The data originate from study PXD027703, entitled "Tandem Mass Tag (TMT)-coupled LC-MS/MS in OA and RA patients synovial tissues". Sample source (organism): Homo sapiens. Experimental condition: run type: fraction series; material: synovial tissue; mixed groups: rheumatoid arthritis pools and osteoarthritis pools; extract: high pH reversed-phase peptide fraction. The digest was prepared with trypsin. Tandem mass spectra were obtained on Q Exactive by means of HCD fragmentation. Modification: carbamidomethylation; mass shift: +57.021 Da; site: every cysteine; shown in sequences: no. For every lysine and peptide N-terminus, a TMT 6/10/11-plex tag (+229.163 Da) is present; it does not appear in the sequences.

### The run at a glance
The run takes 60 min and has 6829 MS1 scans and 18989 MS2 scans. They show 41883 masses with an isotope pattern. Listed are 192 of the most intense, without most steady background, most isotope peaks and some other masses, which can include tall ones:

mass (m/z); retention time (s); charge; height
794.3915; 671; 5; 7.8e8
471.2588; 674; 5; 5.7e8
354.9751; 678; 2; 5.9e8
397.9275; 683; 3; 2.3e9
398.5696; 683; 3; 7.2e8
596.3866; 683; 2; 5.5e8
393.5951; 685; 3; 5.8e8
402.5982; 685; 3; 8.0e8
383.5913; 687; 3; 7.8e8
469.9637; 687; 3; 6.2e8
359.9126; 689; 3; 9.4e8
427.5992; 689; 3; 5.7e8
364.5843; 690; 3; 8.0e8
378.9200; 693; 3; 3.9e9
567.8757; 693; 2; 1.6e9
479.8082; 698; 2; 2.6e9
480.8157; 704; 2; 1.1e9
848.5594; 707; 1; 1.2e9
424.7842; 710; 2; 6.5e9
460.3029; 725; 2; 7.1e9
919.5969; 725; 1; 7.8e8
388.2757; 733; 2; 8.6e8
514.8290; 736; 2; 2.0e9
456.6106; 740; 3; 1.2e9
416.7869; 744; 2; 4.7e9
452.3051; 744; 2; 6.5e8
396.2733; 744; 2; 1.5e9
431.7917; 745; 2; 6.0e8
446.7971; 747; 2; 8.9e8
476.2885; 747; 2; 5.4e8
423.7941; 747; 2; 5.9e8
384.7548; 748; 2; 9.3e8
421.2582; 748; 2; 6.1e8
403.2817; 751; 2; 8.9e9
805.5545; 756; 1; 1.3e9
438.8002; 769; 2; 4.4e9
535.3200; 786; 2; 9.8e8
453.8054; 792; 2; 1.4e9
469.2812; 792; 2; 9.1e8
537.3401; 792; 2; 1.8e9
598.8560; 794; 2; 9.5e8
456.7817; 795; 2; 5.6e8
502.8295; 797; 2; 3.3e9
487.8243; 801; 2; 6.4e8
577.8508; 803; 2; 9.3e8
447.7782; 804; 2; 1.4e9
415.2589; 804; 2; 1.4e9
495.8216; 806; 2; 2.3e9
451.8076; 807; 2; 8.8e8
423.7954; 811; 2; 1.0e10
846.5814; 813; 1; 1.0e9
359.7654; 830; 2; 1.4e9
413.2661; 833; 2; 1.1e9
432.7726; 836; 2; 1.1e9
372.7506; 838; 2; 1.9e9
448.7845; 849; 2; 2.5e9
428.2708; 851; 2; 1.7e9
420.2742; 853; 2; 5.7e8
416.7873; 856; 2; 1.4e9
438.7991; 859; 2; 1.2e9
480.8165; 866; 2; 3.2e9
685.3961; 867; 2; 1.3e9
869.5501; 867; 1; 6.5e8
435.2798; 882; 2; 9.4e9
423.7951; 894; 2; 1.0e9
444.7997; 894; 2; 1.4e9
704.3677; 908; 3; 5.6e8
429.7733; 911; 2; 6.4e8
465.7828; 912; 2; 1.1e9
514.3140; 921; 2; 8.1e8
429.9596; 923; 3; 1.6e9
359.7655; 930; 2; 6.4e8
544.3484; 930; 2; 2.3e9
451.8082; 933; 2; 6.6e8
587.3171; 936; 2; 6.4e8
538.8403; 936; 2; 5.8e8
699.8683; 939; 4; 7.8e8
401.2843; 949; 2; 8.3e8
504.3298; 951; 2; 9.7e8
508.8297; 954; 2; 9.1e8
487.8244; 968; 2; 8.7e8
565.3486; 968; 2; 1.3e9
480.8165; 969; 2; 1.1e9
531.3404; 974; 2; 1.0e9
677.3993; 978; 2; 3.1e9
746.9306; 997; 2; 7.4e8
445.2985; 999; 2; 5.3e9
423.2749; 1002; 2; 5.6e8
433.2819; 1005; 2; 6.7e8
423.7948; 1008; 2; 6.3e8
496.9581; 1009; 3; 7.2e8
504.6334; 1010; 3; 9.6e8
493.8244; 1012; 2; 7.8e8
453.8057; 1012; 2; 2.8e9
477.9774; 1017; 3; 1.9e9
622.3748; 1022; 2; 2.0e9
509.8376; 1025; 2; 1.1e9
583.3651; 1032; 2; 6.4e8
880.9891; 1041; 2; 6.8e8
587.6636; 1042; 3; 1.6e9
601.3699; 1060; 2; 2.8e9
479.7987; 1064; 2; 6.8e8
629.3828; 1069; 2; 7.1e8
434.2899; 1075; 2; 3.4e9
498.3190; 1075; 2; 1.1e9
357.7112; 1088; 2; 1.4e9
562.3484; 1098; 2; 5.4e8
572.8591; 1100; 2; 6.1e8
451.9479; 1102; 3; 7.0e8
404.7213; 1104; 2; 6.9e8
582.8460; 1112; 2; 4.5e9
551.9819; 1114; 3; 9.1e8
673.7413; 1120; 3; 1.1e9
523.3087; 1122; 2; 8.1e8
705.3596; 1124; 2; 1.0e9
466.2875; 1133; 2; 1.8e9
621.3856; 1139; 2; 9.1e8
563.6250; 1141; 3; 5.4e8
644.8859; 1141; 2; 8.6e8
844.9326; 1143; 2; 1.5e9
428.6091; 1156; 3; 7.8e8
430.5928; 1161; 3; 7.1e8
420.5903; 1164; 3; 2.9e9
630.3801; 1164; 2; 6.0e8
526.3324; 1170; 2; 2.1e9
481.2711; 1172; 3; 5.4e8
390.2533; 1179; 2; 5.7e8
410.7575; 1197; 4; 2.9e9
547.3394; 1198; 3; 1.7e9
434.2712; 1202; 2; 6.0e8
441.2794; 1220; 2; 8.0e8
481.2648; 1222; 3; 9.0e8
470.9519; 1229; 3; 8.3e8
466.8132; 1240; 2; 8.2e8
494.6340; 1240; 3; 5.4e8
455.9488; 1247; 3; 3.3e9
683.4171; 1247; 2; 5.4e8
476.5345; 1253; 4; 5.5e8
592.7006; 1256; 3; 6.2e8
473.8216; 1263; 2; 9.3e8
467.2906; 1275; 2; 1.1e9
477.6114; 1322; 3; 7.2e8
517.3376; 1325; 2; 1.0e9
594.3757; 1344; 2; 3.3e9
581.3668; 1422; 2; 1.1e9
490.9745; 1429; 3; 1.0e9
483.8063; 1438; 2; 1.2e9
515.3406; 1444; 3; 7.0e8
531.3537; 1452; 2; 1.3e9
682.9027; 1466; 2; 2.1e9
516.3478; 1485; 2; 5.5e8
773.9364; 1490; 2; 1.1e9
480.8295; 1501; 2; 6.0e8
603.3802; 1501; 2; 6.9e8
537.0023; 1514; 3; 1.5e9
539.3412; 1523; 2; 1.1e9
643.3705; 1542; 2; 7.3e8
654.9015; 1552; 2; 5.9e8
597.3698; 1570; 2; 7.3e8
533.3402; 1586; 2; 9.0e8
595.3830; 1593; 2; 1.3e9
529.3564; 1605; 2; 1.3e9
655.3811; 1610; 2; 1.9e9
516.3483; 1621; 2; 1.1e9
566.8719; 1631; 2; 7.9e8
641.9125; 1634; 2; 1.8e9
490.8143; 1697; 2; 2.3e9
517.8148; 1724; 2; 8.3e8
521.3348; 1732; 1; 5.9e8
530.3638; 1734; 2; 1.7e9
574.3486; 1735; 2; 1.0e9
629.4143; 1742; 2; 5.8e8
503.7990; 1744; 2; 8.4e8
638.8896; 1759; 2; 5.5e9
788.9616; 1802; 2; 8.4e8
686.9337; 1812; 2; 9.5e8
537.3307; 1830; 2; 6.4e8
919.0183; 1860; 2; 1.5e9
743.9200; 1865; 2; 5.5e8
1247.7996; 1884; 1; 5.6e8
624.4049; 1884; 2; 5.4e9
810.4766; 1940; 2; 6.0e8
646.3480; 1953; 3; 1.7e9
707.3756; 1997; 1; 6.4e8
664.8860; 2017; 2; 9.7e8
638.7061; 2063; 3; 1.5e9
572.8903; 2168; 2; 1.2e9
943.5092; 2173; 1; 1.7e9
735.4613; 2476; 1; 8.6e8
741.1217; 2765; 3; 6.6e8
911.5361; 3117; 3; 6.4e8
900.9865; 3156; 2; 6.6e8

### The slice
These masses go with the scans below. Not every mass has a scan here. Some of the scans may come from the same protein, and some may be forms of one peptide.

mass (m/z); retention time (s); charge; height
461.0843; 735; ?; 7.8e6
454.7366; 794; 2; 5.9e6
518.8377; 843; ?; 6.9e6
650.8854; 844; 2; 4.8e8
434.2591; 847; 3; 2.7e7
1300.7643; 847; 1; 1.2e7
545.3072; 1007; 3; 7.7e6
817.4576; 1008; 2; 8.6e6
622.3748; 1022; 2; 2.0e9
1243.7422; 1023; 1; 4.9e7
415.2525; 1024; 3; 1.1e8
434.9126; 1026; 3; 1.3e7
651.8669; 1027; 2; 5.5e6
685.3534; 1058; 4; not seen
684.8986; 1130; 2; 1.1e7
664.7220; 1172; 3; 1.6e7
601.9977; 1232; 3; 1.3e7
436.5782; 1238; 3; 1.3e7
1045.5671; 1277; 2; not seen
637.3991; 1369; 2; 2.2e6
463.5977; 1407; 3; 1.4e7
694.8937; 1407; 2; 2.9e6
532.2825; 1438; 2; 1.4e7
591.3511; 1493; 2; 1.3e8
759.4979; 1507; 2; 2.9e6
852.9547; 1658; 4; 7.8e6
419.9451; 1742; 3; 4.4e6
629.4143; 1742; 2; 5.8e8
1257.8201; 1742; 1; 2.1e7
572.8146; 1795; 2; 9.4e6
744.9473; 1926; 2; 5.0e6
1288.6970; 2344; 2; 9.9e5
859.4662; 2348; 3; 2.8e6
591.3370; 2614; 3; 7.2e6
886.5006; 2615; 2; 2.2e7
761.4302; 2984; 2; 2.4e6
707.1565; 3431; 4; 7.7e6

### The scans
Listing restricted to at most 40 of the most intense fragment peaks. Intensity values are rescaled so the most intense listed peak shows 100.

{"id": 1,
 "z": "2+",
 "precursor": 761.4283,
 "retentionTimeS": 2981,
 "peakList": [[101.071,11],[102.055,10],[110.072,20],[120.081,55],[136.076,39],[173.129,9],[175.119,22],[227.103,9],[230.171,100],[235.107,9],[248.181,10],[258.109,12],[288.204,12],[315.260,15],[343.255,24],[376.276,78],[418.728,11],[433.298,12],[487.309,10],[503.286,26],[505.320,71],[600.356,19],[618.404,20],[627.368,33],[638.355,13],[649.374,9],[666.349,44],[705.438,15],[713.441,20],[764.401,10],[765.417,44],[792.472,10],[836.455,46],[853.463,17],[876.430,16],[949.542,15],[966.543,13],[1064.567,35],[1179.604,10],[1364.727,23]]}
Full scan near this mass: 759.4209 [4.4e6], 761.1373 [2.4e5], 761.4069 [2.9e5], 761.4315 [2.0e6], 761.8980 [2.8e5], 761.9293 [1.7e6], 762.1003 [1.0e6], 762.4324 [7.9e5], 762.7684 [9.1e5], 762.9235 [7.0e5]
Interpreted peaks: 230.171: whole tag; 136.076: immonium Y; 343.255: b1; 175.119: y1; 713.441: b4; 600.356: b3; 315.260: a1; 101.071: immonium Q; 102.055: immonium E; 1179.604: y9
Suggested sequence: LQEIYQELTR
Reliability: probable, 90%

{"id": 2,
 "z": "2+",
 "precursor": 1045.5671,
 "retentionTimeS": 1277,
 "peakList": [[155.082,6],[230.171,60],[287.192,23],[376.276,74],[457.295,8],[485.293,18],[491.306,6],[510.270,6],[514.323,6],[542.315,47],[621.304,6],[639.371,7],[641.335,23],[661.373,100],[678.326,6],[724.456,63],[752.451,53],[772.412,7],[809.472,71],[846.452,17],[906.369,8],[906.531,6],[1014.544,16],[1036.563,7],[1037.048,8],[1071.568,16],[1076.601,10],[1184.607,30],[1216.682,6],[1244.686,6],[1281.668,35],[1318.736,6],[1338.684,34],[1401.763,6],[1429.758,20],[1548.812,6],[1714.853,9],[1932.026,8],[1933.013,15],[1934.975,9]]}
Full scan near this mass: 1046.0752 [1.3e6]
Interpreted peaks: 661.373: y4; 376.276: y1; 809.472: b7; 724.456: a6; 230.171: whole tag; 752.451: b6; 542.315: b4; 1281.668: y11; 1338.684: y12; 1184.607: y10; 287.192: b1; 641.335: y11^2+; 1429.758: b14; 485.293: b3; 846.452: y6; 1014.544: y8; 1071.568: y9; 1076.601: b10; 1714.853: b17; 1037.048: prec-NH3^2+; 457.295: a3; 772.412: y5-NH3; 639.371: b5; 1036.563: prec-H2O^2+; 1244.686: b12; 906.531: b8; 491.306: y2; 1548.812: y14; 1401.763: a14; 155.082: int GP; 514.323: a4
Suggested sequence: GPTGPIGPP(ox)GPAGQP(ox)GDK
Reliability: likely, 75%
Other contenders: something unlisted (unlikely, 25%)

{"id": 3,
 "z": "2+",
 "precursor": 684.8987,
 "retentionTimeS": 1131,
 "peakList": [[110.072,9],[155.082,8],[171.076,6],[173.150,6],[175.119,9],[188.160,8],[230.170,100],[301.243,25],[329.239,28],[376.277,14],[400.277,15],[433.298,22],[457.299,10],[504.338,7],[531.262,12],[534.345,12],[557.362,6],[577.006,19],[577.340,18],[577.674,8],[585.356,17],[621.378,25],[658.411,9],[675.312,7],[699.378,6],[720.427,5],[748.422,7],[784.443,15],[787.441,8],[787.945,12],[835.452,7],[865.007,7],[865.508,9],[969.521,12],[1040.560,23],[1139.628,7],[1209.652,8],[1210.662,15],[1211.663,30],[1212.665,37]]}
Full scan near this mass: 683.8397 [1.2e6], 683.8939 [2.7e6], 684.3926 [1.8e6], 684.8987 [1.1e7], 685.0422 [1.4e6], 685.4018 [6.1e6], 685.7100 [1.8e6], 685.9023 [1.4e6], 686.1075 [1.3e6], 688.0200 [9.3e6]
Interpreted peaks: 230.170: whole tag; 329.239: b1; 301.243: a1; 621.378: y4; 1040.560: y8; 433.298: y2; 585.356: b4; 784.443: y5; 400.277: b2; 376.277: y1; 969.521: y7; 534.345: y3; 457.299: b3; 748.422: b5; 835.452: b6; 557.362: a4; 720.427: a5
Suggested sequence: VAGQYSTGK
Reliability: confident, 99%

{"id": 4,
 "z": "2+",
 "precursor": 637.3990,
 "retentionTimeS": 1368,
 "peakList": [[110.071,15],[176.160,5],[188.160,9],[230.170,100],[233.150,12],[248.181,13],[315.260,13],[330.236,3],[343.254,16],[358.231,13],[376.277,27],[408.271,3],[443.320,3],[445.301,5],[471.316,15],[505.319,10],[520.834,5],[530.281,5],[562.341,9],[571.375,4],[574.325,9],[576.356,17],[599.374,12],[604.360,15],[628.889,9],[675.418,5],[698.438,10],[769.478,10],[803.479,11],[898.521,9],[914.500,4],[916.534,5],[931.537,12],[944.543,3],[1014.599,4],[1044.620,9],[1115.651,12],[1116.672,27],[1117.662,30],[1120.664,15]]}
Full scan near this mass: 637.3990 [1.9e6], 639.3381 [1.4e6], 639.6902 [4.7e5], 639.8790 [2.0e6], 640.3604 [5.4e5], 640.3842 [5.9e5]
Interpreted peaks: 230.170: whole tag; 376.277: y1; 576.356: y3; 343.254: b1; 471.316: b2; 315.260: a1; 931.537: y6; 599.374: b3; 803.479: y5; 698.438: b4; 769.478: b5; 505.319: y2; 628.889: prec-NH3^2+; 898.521: b6; 675.418: y4; 571.375: a3; 914.500: y6-NH3; 443.320: a2
Suggested sequence: LQQVAEK
Reliability: confident, 99%

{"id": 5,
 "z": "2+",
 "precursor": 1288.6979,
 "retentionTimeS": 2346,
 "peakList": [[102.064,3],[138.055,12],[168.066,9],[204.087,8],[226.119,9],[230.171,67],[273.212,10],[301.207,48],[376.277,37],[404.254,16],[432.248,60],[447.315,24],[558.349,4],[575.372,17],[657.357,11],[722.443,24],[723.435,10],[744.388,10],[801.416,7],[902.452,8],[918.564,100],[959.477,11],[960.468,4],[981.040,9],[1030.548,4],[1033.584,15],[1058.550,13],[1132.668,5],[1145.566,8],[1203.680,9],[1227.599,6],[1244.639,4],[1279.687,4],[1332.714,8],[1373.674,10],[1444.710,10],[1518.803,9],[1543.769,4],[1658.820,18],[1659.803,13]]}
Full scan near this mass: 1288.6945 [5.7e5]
Interpreted peaks: 918.564: y6; 230.171: whole tag; 432.248: b2; 301.207: b1; 376.277: y1; 447.315: y2; 722.443: y4; 1658.820: b15; 575.372: y3; 404.254: a2; 1033.584: y7; 1058.550: b9; 657.357: b4; 959.477: b8; 1444.710: b13; 744.388: b5; 1373.674: b12; 273.212: a1; 1203.680: y9; 226.119: int PQ; 1332.714: y10; 1145.566: b10; 902.452: b7; 801.416: b6; 1132.668: y8; 1030.548: a9; 1543.769: b14; 558.349: y3-NH3; 1244.639: b11; 1279.687: prec-H2O^2+
Suggested sequence: AMPQSGTGVSVEAVDPVFQAK
Reliability: confident, 99%

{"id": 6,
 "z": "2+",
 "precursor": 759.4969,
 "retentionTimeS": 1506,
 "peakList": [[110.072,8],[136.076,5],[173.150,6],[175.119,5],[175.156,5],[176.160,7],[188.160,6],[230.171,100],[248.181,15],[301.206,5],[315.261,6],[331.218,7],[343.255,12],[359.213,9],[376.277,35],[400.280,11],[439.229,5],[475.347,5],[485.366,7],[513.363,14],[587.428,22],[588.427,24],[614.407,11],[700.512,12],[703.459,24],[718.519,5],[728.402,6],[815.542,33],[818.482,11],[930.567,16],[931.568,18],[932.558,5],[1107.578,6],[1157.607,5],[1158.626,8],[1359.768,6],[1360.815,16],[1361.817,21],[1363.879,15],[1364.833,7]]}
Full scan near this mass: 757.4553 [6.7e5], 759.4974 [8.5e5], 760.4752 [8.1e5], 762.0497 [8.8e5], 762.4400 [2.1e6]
Interpreted peaks: 230.171: whole tag; 376.277: y1; 815.542: b3; 588.427: y3; 703.459: y4; 587.428: b1; 931.568: y6; 930.567: b4; 700.512: b2; 818.482: y5; 475.347: y2
Suggested sequence: KLN(deam)DLVK
Reliability: confident, 99%

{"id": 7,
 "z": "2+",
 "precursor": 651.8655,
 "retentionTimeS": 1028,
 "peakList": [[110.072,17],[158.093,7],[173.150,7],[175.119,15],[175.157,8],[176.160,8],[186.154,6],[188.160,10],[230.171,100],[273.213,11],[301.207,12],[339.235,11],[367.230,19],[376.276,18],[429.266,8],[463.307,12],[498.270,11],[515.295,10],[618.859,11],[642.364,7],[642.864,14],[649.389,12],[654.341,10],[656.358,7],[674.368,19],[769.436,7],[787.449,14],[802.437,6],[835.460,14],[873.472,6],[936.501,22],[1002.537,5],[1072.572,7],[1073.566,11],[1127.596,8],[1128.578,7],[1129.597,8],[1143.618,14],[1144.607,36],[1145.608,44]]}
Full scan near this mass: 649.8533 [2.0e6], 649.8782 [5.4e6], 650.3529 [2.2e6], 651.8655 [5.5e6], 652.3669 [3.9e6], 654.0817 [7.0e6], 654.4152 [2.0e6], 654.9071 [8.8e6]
Interpreted peaks: 230.171: whole tag; 936.501: y6; 367.230: b1; 376.276: y1; 110.072: immonium H; 642.864: prec-H2O^2+; 835.460: y5; 649.389: y3; 463.307: y2; 339.235: a1; 654.341: b4
Suggested sequence: HTGEWSK
Reliability: confident, 98%

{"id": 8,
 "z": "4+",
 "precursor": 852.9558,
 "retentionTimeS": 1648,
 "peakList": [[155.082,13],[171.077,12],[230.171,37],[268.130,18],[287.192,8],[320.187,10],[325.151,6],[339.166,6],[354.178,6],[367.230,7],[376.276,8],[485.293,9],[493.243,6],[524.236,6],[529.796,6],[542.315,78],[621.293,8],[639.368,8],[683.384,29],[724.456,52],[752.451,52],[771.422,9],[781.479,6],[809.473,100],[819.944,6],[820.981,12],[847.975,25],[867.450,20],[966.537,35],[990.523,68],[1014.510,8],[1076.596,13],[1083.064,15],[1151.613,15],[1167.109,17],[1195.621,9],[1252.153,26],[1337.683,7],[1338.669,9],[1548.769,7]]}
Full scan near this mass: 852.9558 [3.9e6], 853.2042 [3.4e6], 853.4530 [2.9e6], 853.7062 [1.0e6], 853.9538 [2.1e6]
Interpreted peaks: 809.473: b7; 542.315: b4; 990.523: y19^2+; 752.451: b6; 724.456: a6; 230.171: whole tag; 966.537: y10; 683.384: y7; 1252.153: y25^2+; 847.975: y16^2+; 867.450: y26^3+; 268.130: int GPP(ox); 1167.109: y23^2+; 1083.064: y21^2+; 1151.613: y13; 155.082: int GP; 1076.596: b10; 171.077: int P(ox)G; 485.293: b3; 1195.621: y24^2+; 639.368: b5; 287.192: b1; 1337.683: y15; 781.479: a7; 325.151: int GPP(ox)G; 354.178: int PAGQ; 339.166: int P(ox)GPA; 493.243: int PP(ox)GPAG
Suggested sequence: GPTGPIGPP(ox)GPAGQP(ox)GDKGEGGAP(ox)GLP(ox)GIAGPR
Reliability: likely, 65%
Other contenders: something unlisted (unlikely, 35%)

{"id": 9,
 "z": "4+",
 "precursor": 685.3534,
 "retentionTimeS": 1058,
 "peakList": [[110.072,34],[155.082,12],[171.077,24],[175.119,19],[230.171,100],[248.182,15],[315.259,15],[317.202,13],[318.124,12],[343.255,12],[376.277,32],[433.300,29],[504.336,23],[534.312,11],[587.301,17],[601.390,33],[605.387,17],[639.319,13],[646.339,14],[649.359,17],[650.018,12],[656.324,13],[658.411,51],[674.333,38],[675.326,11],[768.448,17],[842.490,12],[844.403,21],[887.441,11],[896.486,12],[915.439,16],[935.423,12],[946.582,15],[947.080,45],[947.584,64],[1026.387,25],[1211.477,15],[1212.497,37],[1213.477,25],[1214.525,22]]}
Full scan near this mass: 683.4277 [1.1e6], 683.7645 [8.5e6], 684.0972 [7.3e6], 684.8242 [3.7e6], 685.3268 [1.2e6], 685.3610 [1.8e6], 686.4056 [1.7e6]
Interpreted peaks: 230.171: whole tag; 658.411: y5; 674.333: b5; 110.072: immonium H; 601.390: y4; 376.277: y1; 433.300: y2; 504.336: y3; 844.403: b7; 587.301: b4; 915.439: b8; 646.339: a5; 656.324: b5-H2O; 887.441: a8
Suggested sequence: GENGSP(ox)GAP(ox)GAP(ox)GHP(ox)GPPGPVGPAGK
Reliability: unlikely, 10%
Other contenders: GENGSP(ox)GAP(ox)GAP(ox)GHPGPP(ox)GPVGPAGK (unlikely, 10%); GENGSP(ox)GAP(ox)GAPGHP(ox)GPP(ox)GPVGPAGK (unlikely, 10%); GENGSP(ox)GAPGAP(ox)GHP(ox)GPP(ox)GPVGPAGK (unlikely, 10%); something unlisted (possible, 60%)
Localization is not certain.

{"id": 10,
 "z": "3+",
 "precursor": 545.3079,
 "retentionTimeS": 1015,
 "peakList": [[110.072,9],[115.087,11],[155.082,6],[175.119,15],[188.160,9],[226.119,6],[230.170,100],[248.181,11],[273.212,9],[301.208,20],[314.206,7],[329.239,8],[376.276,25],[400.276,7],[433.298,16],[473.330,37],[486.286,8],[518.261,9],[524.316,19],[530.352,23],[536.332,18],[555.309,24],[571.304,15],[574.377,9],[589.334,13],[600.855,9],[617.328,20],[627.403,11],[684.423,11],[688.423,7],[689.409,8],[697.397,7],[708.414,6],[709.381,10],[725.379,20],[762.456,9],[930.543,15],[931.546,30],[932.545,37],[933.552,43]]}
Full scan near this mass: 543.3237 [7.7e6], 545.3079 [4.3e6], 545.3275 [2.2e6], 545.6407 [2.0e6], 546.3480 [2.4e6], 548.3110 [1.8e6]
Interpreted peaks: 230.170: whole tag; 376.276: y1; 530.352: y3; 725.379: b7; 433.298: y2; 571.304: b5; 589.334: y11^2+; 627.403: y4; 684.423: y5; 314.206: y4^2+
Suggested sequence: GGP(ox)GGPGPQGPPGK
Reliability: unlikely, 35%
Other contenders: GGPGGP(ox)GPQGPPGK (unlikely, 35%); something unlisted (unlikely, 30%)
Localization is not certain.

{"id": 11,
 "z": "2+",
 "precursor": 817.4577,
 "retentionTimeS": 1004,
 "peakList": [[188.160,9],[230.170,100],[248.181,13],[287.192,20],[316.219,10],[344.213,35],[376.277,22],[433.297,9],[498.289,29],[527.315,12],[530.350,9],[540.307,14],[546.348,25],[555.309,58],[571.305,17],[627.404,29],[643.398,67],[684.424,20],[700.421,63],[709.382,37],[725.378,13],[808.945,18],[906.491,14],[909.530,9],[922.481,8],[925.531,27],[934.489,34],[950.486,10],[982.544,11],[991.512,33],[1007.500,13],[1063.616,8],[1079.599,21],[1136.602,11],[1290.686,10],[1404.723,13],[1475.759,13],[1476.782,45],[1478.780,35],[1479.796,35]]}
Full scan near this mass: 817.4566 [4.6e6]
Interpreted peaks: 230.170: whole tag; 643.398: y4; 700.421: y5; 555.309: b5; 709.382: b7; 344.213: b2; 934.489: b9; 991.512: b10; 498.289: b4; 925.531: y7; 546.348: y3; 376.277: y1; 1079.599: y9; 287.192: b1; 808.945: prec-NH3^2+; 540.307: y9^2+; 527.315: a5; 982.544: y8; 316.219: a2; 1290.686: y12; 433.297: y2
Suggested sequence: GGPGGPGPQGPP(ox)GK
Reliability: likely, 70%
Other contenders: something unlisted (unlikely, 30%)

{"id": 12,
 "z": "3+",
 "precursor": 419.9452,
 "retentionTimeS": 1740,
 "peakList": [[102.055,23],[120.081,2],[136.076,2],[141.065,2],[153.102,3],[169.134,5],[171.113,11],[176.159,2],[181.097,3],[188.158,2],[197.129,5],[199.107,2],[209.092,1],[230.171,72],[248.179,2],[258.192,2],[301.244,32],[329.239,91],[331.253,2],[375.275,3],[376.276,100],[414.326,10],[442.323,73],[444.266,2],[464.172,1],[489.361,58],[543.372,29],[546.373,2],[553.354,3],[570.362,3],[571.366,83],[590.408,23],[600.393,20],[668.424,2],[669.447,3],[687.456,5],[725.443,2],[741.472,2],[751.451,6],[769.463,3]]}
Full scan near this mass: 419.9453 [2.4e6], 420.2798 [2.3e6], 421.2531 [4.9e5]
Interpreted peaks: 376.276: y1; 329.239: b1; 571.366: b3; 442.323: b2; 230.171: whole tag; 489.361: y2; 301.244: a1; 543.372: a3; 590.408: y3; 102.055: immonium E; 171.113: int PT-CO; 414.326: a2; 751.451: b5-H2O; 687.456: y4; 769.463: b5; 553.354: b3-H2O; 181.097: int PT-H2O; 669.447: y4-H2O; 199.107: int PT; 668.424: b4; 741.472: a5
Suggested sequence: VLEPTLK
Reliability: confident, 99%

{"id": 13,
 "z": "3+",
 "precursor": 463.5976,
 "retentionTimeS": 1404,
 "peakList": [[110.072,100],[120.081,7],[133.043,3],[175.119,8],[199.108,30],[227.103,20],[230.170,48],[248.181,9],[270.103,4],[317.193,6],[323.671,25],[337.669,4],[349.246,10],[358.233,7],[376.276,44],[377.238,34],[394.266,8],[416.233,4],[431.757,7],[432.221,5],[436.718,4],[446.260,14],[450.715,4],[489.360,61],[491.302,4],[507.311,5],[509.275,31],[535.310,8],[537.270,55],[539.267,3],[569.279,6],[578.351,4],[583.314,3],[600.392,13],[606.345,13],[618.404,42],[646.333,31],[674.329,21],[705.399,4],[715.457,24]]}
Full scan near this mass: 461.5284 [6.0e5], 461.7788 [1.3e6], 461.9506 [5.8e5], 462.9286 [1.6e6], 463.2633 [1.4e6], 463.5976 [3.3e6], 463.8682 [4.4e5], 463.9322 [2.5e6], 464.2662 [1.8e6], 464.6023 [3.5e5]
Interpreted peaks: 110.072: immonium H; 489.360: y2; 537.270: b2; 230.170: whole tag; 376.276: y1; 618.404: y3; 377.238: b1; 509.275: a2; 646.333: a3; 199.108: int PE-CO; 715.457: y4; 674.329: b3; 227.103: int PE; 600.392: y3-H2O; 349.246: a1; 358.233: y4^2+; 120.081: immonium F; 337.669: b3^2+; 450.715: b5^2+; 133.043: immonium C(cam)
Suggested sequence: FCHPELK
Reliability: confident, 99%

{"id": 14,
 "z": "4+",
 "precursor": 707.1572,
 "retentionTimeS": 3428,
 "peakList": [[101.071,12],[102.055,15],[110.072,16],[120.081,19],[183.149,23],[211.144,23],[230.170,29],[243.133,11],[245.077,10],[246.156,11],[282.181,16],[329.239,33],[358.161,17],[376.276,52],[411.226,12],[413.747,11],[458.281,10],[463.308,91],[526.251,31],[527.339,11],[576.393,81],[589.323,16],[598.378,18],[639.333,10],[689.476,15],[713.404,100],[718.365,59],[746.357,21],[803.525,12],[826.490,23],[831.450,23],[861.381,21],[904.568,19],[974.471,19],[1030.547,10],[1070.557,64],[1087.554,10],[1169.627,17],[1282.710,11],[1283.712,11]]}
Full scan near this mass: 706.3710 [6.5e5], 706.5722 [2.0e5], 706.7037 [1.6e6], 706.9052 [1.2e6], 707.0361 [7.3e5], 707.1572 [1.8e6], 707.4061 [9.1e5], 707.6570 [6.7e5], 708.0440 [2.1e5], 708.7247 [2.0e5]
Interpreted peaks: 713.404: b5; 463.308: y2; 576.393: y3; 1070.557: b8; 376.276: y1; 329.239: b1; 526.251: int PLAED; 230.170: whole tag; 211.144: int LP; 183.149: int LP-CO; 826.490: b6; 904.568: y6; 598.378: b4; 358.161: int DLE; 1169.627: b9; 282.181: int PLA; 102.055: immonium E; 689.476: y4; 411.226: int PLAE; 803.525: y5; 243.133: int LE; 527.339: b3; 1283.712: b10 13C; 1282.710: b10; 245.077: int ED; 639.333: int PLAEDI
Suggested sequence: VPTADLEDVLPLAEDITNILSK via the M+1 peak
Reliability: confident, 99%

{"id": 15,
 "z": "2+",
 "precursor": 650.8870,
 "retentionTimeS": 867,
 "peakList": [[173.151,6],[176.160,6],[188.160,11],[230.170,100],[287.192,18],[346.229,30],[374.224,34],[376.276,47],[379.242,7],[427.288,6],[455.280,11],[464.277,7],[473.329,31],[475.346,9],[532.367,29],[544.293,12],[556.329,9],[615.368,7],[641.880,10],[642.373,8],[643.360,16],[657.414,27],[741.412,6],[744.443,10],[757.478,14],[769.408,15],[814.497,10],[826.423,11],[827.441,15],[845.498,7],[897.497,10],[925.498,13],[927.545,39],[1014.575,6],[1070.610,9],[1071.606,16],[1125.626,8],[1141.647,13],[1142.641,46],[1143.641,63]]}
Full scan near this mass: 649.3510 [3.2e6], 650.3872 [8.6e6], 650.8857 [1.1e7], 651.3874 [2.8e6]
Interpreted peaks: 230.170: whole tag; 376.276: y1; 927.545: y7; 374.224: b2; 346.229: a2; 532.367: y3; 287.192: b1; 769.408: b6; 757.478: y5; 925.498: b8; 544.293: b4; 826.423: b7; 897.497: a8; 641.880: prec-H2O^2+; 814.497: y6; 475.346: y2; 642.373: prec-NH3^2+; 464.277: y7^2+; 379.242: y5^2+; 1014.575: y8; 741.412: a6
Suggested sequence: GSP(ox)GPQGVK
Reliability: probable, 90%

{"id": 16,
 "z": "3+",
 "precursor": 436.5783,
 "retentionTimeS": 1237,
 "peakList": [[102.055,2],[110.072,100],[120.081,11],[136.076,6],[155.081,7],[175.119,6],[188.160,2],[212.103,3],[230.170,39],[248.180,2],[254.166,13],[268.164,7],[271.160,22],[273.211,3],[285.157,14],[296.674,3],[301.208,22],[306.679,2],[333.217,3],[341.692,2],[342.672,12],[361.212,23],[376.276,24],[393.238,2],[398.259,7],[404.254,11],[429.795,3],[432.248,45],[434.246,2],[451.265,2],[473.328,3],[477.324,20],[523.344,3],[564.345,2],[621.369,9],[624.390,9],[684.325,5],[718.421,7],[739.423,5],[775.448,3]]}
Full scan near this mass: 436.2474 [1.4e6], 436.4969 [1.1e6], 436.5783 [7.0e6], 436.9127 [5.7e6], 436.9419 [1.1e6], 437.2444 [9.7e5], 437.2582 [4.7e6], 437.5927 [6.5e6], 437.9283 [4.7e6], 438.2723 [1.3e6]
Interpreted peaks: 110.072: immonium H; 432.248: b2; 230.170: whole tag; 376.276: y1; 361.212: b1; 477.324: y2; 285.157: b3^2+; 342.672: b4^2+; 404.254: a2; 120.081: immonium F; 624.390: y3; 684.325: b4; 739.423: y4; 333.217: a1
Suggested sequence: MAHDFTK
Reliability: confident, 99%

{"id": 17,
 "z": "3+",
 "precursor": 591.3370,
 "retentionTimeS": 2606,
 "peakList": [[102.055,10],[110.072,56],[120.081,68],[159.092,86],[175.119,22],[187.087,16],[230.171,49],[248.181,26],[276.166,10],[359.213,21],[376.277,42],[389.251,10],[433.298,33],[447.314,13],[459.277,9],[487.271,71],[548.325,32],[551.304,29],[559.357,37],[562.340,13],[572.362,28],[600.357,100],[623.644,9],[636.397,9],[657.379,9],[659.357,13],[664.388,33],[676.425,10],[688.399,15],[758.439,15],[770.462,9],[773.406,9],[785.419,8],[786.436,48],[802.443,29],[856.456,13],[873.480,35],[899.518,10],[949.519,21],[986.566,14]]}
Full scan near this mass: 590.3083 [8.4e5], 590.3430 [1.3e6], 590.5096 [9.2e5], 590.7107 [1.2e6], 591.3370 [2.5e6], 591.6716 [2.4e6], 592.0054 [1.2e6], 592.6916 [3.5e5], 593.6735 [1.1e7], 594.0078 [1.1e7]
Interpreted peaks: 600.357: b3; 159.092: immonium W; 487.271: b2; 230.171: whole tag; 786.436: b4; 559.357: y5; 873.480: y8; 802.443: y7; 572.362: a3; 175.119: y1; 359.213: b1; 758.439: a4; 688.399: y6; 986.566: y9; 856.456: y8-NH3; 899.518: b5; 102.055: immonium E; 389.251: y3; 276.166: y2; 459.277: a2; 785.419: y7-NH3
Suggested sequence: EQLWLANEGLITR
Reliability: confident, 99%

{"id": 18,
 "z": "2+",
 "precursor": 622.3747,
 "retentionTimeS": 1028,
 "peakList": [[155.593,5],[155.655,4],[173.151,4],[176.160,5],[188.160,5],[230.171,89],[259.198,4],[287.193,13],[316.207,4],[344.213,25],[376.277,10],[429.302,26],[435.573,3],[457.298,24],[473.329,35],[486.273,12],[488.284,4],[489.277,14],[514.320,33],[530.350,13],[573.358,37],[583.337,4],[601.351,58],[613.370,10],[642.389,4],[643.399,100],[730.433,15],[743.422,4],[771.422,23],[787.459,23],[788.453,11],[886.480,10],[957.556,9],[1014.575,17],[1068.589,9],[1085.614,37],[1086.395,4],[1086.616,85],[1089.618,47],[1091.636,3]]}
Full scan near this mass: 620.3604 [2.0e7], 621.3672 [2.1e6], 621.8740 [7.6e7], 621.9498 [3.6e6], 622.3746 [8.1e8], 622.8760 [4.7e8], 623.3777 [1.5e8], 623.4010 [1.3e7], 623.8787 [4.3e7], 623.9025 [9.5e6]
Interpreted peaks: 643.399: y4; 230.171: whole tag; 601.351: b5; 573.358: a5; 473.329: y2; 514.320: b4; 429.302: a3; 344.213: b2; 457.298: b3; 787.459: y6; 771.422: b7; 730.433: y5; 530.350: y3; 287.193: b1; 376.277: y1; 613.370: prec-H2O^2+; 957.556: y8; 583.337: b5-H2O; 743.422: a7; 259.198: a1
Suggested sequence: GGLGSP(ox)GPK
Reliability: probable, 90%

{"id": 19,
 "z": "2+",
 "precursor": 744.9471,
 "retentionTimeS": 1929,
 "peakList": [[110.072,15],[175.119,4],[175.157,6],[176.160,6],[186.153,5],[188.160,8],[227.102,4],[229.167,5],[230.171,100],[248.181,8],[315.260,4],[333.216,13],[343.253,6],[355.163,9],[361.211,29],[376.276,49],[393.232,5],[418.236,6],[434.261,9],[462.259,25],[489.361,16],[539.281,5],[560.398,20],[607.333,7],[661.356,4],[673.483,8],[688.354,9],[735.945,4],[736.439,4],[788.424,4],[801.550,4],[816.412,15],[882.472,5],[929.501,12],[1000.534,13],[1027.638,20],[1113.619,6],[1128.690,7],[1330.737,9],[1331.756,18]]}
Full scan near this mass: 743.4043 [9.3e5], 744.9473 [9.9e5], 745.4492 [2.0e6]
Interpreted peaks: 230.171: whole tag; 376.276: y1; 361.211: b1; 462.259: b2; 1027.638: y7; 560.398: y3; 489.361: y2; 816.412: b5; 333.216: a1; 1000.534: b7; 929.501: b6; 434.261: a2; 688.354: b4; 355.163: int PEQ; 673.483: y4; 1128.690: y8; 1113.619: b8; 539.281: int PEQLA; 736.439: prec-NH3^2+; 735.945: prec-H2O^2+; 227.102: int PE; 788.424: a5
Suggested sequence: MTPEQLAIK
Reliability: confident, 99%

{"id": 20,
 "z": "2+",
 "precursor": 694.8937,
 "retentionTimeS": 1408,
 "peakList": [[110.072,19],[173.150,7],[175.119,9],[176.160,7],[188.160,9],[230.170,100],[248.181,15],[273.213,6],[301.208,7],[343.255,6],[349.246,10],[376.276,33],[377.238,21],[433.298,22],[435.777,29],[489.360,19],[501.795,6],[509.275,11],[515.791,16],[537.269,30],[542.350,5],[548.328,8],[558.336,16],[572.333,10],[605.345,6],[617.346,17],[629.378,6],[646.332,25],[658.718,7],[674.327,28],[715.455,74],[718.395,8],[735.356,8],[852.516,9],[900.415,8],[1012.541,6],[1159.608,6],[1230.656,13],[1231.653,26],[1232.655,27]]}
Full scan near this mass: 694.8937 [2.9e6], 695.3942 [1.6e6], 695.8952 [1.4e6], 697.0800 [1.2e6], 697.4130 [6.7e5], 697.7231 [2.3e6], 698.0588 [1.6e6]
The same neutral mass as scan 13, in a different charge state and at about the same time. Recurring here: that scan's b1, b2, b3, y1, y2 and y4.
Interpreted peaks: 230.170: whole tag; 715.455: y4; 376.276: y1; 537.269: b2; 674.327: b3; 646.332: a3; 377.238: b1; 110.072: immonium H; 489.360: y2; 509.275: a2; 349.246: a1; 852.516: y5; 900.415: b5; 1012.541: y6
Suggested sequence: FCHPELK
Reliability: confident, 98%

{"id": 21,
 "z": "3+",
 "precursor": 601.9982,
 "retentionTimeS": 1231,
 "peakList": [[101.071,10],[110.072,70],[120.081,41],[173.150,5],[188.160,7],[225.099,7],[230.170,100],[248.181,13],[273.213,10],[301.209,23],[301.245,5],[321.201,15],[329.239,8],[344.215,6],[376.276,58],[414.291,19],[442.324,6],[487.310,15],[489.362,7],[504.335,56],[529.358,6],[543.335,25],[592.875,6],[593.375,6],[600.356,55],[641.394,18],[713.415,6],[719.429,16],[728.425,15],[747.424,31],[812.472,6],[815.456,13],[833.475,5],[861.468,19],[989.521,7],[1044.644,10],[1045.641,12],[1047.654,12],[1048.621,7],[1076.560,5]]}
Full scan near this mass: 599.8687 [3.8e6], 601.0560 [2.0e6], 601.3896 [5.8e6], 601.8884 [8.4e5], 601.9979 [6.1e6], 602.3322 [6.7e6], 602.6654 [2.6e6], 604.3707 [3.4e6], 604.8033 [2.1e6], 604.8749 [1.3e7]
Interpreted peaks: 230.170: whole tag; 110.072: immonium H; 376.276: y1; 504.335: y2; 600.356: b4; 120.081: immonium F; 747.424: b5; 543.335: b3; 301.209: b1; 414.291: b2; 861.468: b6; 641.394: y3; 719.429: a5; 728.425: y4; 487.310: y2-NH3; 321.201: y3^2+; 815.456: y5; 273.213: a1; 101.071: immonium Q; 989.521: b7; 225.099: int SH; 1076.560: b8; 833.475: a6
Suggested sequence: AIEGFNQSSHQK
Reliability: confident, 99%

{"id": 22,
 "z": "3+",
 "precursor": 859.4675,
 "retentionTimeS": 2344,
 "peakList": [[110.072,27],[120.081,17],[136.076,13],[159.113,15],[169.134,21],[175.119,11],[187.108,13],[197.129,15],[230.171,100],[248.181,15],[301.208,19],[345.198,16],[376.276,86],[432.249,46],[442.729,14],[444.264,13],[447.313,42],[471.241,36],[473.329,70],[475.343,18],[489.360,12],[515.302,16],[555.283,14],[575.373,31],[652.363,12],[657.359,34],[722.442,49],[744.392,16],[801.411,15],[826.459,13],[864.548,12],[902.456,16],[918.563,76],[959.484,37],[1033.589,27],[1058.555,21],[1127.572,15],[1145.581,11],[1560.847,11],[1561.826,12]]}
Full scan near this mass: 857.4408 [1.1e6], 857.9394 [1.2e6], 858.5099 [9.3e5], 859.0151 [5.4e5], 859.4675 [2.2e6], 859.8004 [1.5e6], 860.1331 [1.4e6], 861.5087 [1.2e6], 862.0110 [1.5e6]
Same neutral mass as scan 5, at another charge and at about the same time. Recurring here: scan 5's b9, b10, y1, y2, y3, y4, y6 and y7.
Interpreted peaks: 230.171: whole tag; 376.276: y1; 918.563: y6; 722.442: y4; 432.249: b2; 447.313: y2; 959.484: b8; 657.359: b4; 575.373: y3; 1033.589: y7; 1058.555: b9; 169.134: int PV-CO; 301.208: b1; 120.081: immonium F; 902.456: b7; 744.392: b5; 197.129: int PV; 1127.572: b10-H2O; 801.411: b6; 159.113: int VS-CO; 187.108: int VS; 1145.581: b10
Suggested sequence: AMPQSGTGVSVEAVDPVFQAK
Reliability: confident, 99%

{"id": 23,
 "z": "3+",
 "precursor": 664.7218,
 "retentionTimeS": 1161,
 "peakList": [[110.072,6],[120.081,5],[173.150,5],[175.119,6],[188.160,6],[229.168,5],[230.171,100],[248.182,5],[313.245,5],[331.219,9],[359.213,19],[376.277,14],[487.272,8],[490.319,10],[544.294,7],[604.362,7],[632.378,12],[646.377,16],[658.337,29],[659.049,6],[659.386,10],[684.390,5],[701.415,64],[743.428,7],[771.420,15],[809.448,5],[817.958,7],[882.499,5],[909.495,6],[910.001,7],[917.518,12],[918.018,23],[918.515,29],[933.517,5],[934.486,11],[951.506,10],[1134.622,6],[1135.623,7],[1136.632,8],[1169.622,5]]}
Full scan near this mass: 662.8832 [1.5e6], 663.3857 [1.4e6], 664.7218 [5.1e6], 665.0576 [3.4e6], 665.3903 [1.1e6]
Interpreted peaks: 230.171: whole tag; 701.415: y4; 658.337: b4; 359.213: b1; 646.377: b7^2+; 771.420: b5; 376.277: y1; 934.486: b6; 659.386: prec-NH3^3+ 13C; 490.319: y2; 331.219: a1; 487.272: b2; 604.362: y3; 544.294: b3; 743.428: a5; 659.049: prec-NH3^3+; 684.390: y4-NH3
Suggested sequence: EQGNIYKPNNK
Reliability: confident, 99%

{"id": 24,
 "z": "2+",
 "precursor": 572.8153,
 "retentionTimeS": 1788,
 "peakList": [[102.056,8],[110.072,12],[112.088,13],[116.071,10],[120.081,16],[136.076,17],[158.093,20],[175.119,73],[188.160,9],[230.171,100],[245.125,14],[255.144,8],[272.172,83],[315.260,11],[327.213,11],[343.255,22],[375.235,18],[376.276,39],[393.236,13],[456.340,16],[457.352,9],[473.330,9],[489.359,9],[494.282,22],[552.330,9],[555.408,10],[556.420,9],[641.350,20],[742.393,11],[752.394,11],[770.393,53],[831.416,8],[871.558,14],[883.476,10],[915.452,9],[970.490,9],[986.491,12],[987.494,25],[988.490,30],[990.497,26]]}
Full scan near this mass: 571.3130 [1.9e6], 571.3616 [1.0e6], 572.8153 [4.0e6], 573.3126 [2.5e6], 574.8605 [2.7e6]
Interpreted peaks: 230.171: whole tag; 175.119: y1; 770.393: b4; 494.282: b2; 158.093: y1-NH3; 641.350: b3; 375.235: y3; 136.076: immonium Y; 120.081: immonium F; 245.125: y2-NH3; 393.236: b1; 112.088: immonium R-NH3; 752.394: y6; 742.393: a4; 883.476: b5; 102.056: immonium E
Suggested sequence: YTFELSR
Reliability: confident, 98%

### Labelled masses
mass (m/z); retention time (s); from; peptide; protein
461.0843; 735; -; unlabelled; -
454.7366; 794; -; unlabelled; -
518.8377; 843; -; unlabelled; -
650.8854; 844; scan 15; GSP(ox)GPQGVK; COL3A1
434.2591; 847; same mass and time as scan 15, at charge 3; GSP(ox)GPQGVK; COL3A1
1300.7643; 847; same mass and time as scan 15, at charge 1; GSP(ox)GPQGVK; COL3A1
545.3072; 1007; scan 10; GGP(ox)GGPGPQGPPGK (only a guess); COL3A1, if the peptide is right
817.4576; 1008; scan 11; GGPGGPGPQGPP(ox)GK (uncertain); COL3A1, if the peptide is right
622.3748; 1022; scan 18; GGLGSP(ox)GPK; COL3A1
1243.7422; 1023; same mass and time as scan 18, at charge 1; GGLGSP(ox)GPK; COL3A1
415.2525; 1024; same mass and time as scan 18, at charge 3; GGLGSP(ox)GPK; COL3A1
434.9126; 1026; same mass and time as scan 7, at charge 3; HTGEWSK; COL3A1
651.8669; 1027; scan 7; HTGEWSK; COL3A1
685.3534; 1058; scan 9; GENGSP(ox)GAP(ox)GAP(ox)GHP(ox)GPPGPVGPAGK (only a guess); COL3A1, if the peptide is right
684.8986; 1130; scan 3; VAGQYSTGK; EHD2
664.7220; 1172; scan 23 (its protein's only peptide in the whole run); EQGNIYKPNNK; CAV1 (rests on one peptide)
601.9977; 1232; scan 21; AIEGFNQSSHQK; UAP1
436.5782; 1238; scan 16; MAHDFTK; EHD2
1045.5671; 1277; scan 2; GPTGPIGPP(ox)GPAGQP(ox)GDK (uncertain); COL3A1, if the peptide is right
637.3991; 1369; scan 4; LQQVAEK; UAP1
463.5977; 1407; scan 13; FCHPELK; COL3A1
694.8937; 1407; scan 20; FCHPELK; COL3A1
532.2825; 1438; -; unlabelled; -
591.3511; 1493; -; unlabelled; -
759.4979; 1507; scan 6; KLN(deam)DLVK; EHD2
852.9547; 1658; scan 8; GPTGPIGPP(ox)GPAGQP(ox)GDKGEGGAP(ox)GLP(ox)GIAGPR (uncertain); COL3A1, if the peptide is right
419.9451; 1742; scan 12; VLEPTLK; GC
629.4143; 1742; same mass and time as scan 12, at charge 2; VLEPTLK; GC
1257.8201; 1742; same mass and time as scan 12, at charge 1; VLEPTLK; GC
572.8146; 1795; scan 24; YTFELSR; GC
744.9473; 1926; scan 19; MTPEQLAIK; PSMD14
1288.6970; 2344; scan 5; AMPQSGTGVSVEAVDPVFQAK; PSMD14
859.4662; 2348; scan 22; AMPQSGTGVSVEAVDPVFQAK; PSMD14
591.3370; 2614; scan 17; EQLWLANEGLITR; IQGAP1
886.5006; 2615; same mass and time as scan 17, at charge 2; EQLWLANEGLITR; IQGAP1
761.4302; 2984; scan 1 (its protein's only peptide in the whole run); LQEIYQELTR; CLEC4M (or a close relative) (rests on one peptide)
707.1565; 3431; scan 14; VPTADLEDVLPLAEDITNILSK via the M+1 peak; GC

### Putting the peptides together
- Scans 3, 6 and 16: 3 peptides of EH domain-containing protein 2 (EHD2, Q9NZN4). These scans cover residues 63-71, 293-299 and 364-370 of its 543 residues.
- Scans 4 and 21: 2 peptides of UDP-N-acetylhexosamine pyrophosphorylase (UAP1, Q16222). These scans cover residues 52-63 and 146-152 of its 522 residues.
- Scans 5, 19 and 22: 2 peptides of 26S proteasome non-ATPase regulatory subunit 14 (PSMD14, O00487). These scans cover residues 74-94 and 265-273 of its 310 residues.
- Scans 7, 13, 15, 18 and 20: 4 peptides of Collagen alpha-1(III) chain (COL3A1, P02461). These scans cover residues 732-740, 969-977, 1267-1273 and 1420-1426 of its 1466 residues. Scans 2, 8, 9, 10 and 11 may belong here too.
- Scans 12, 14 and 24: 3 peptides of Vitamin D-binding protein (GC, P02774). These scans cover residues 243-264, 346-352 and 364-370 of its 474 residues.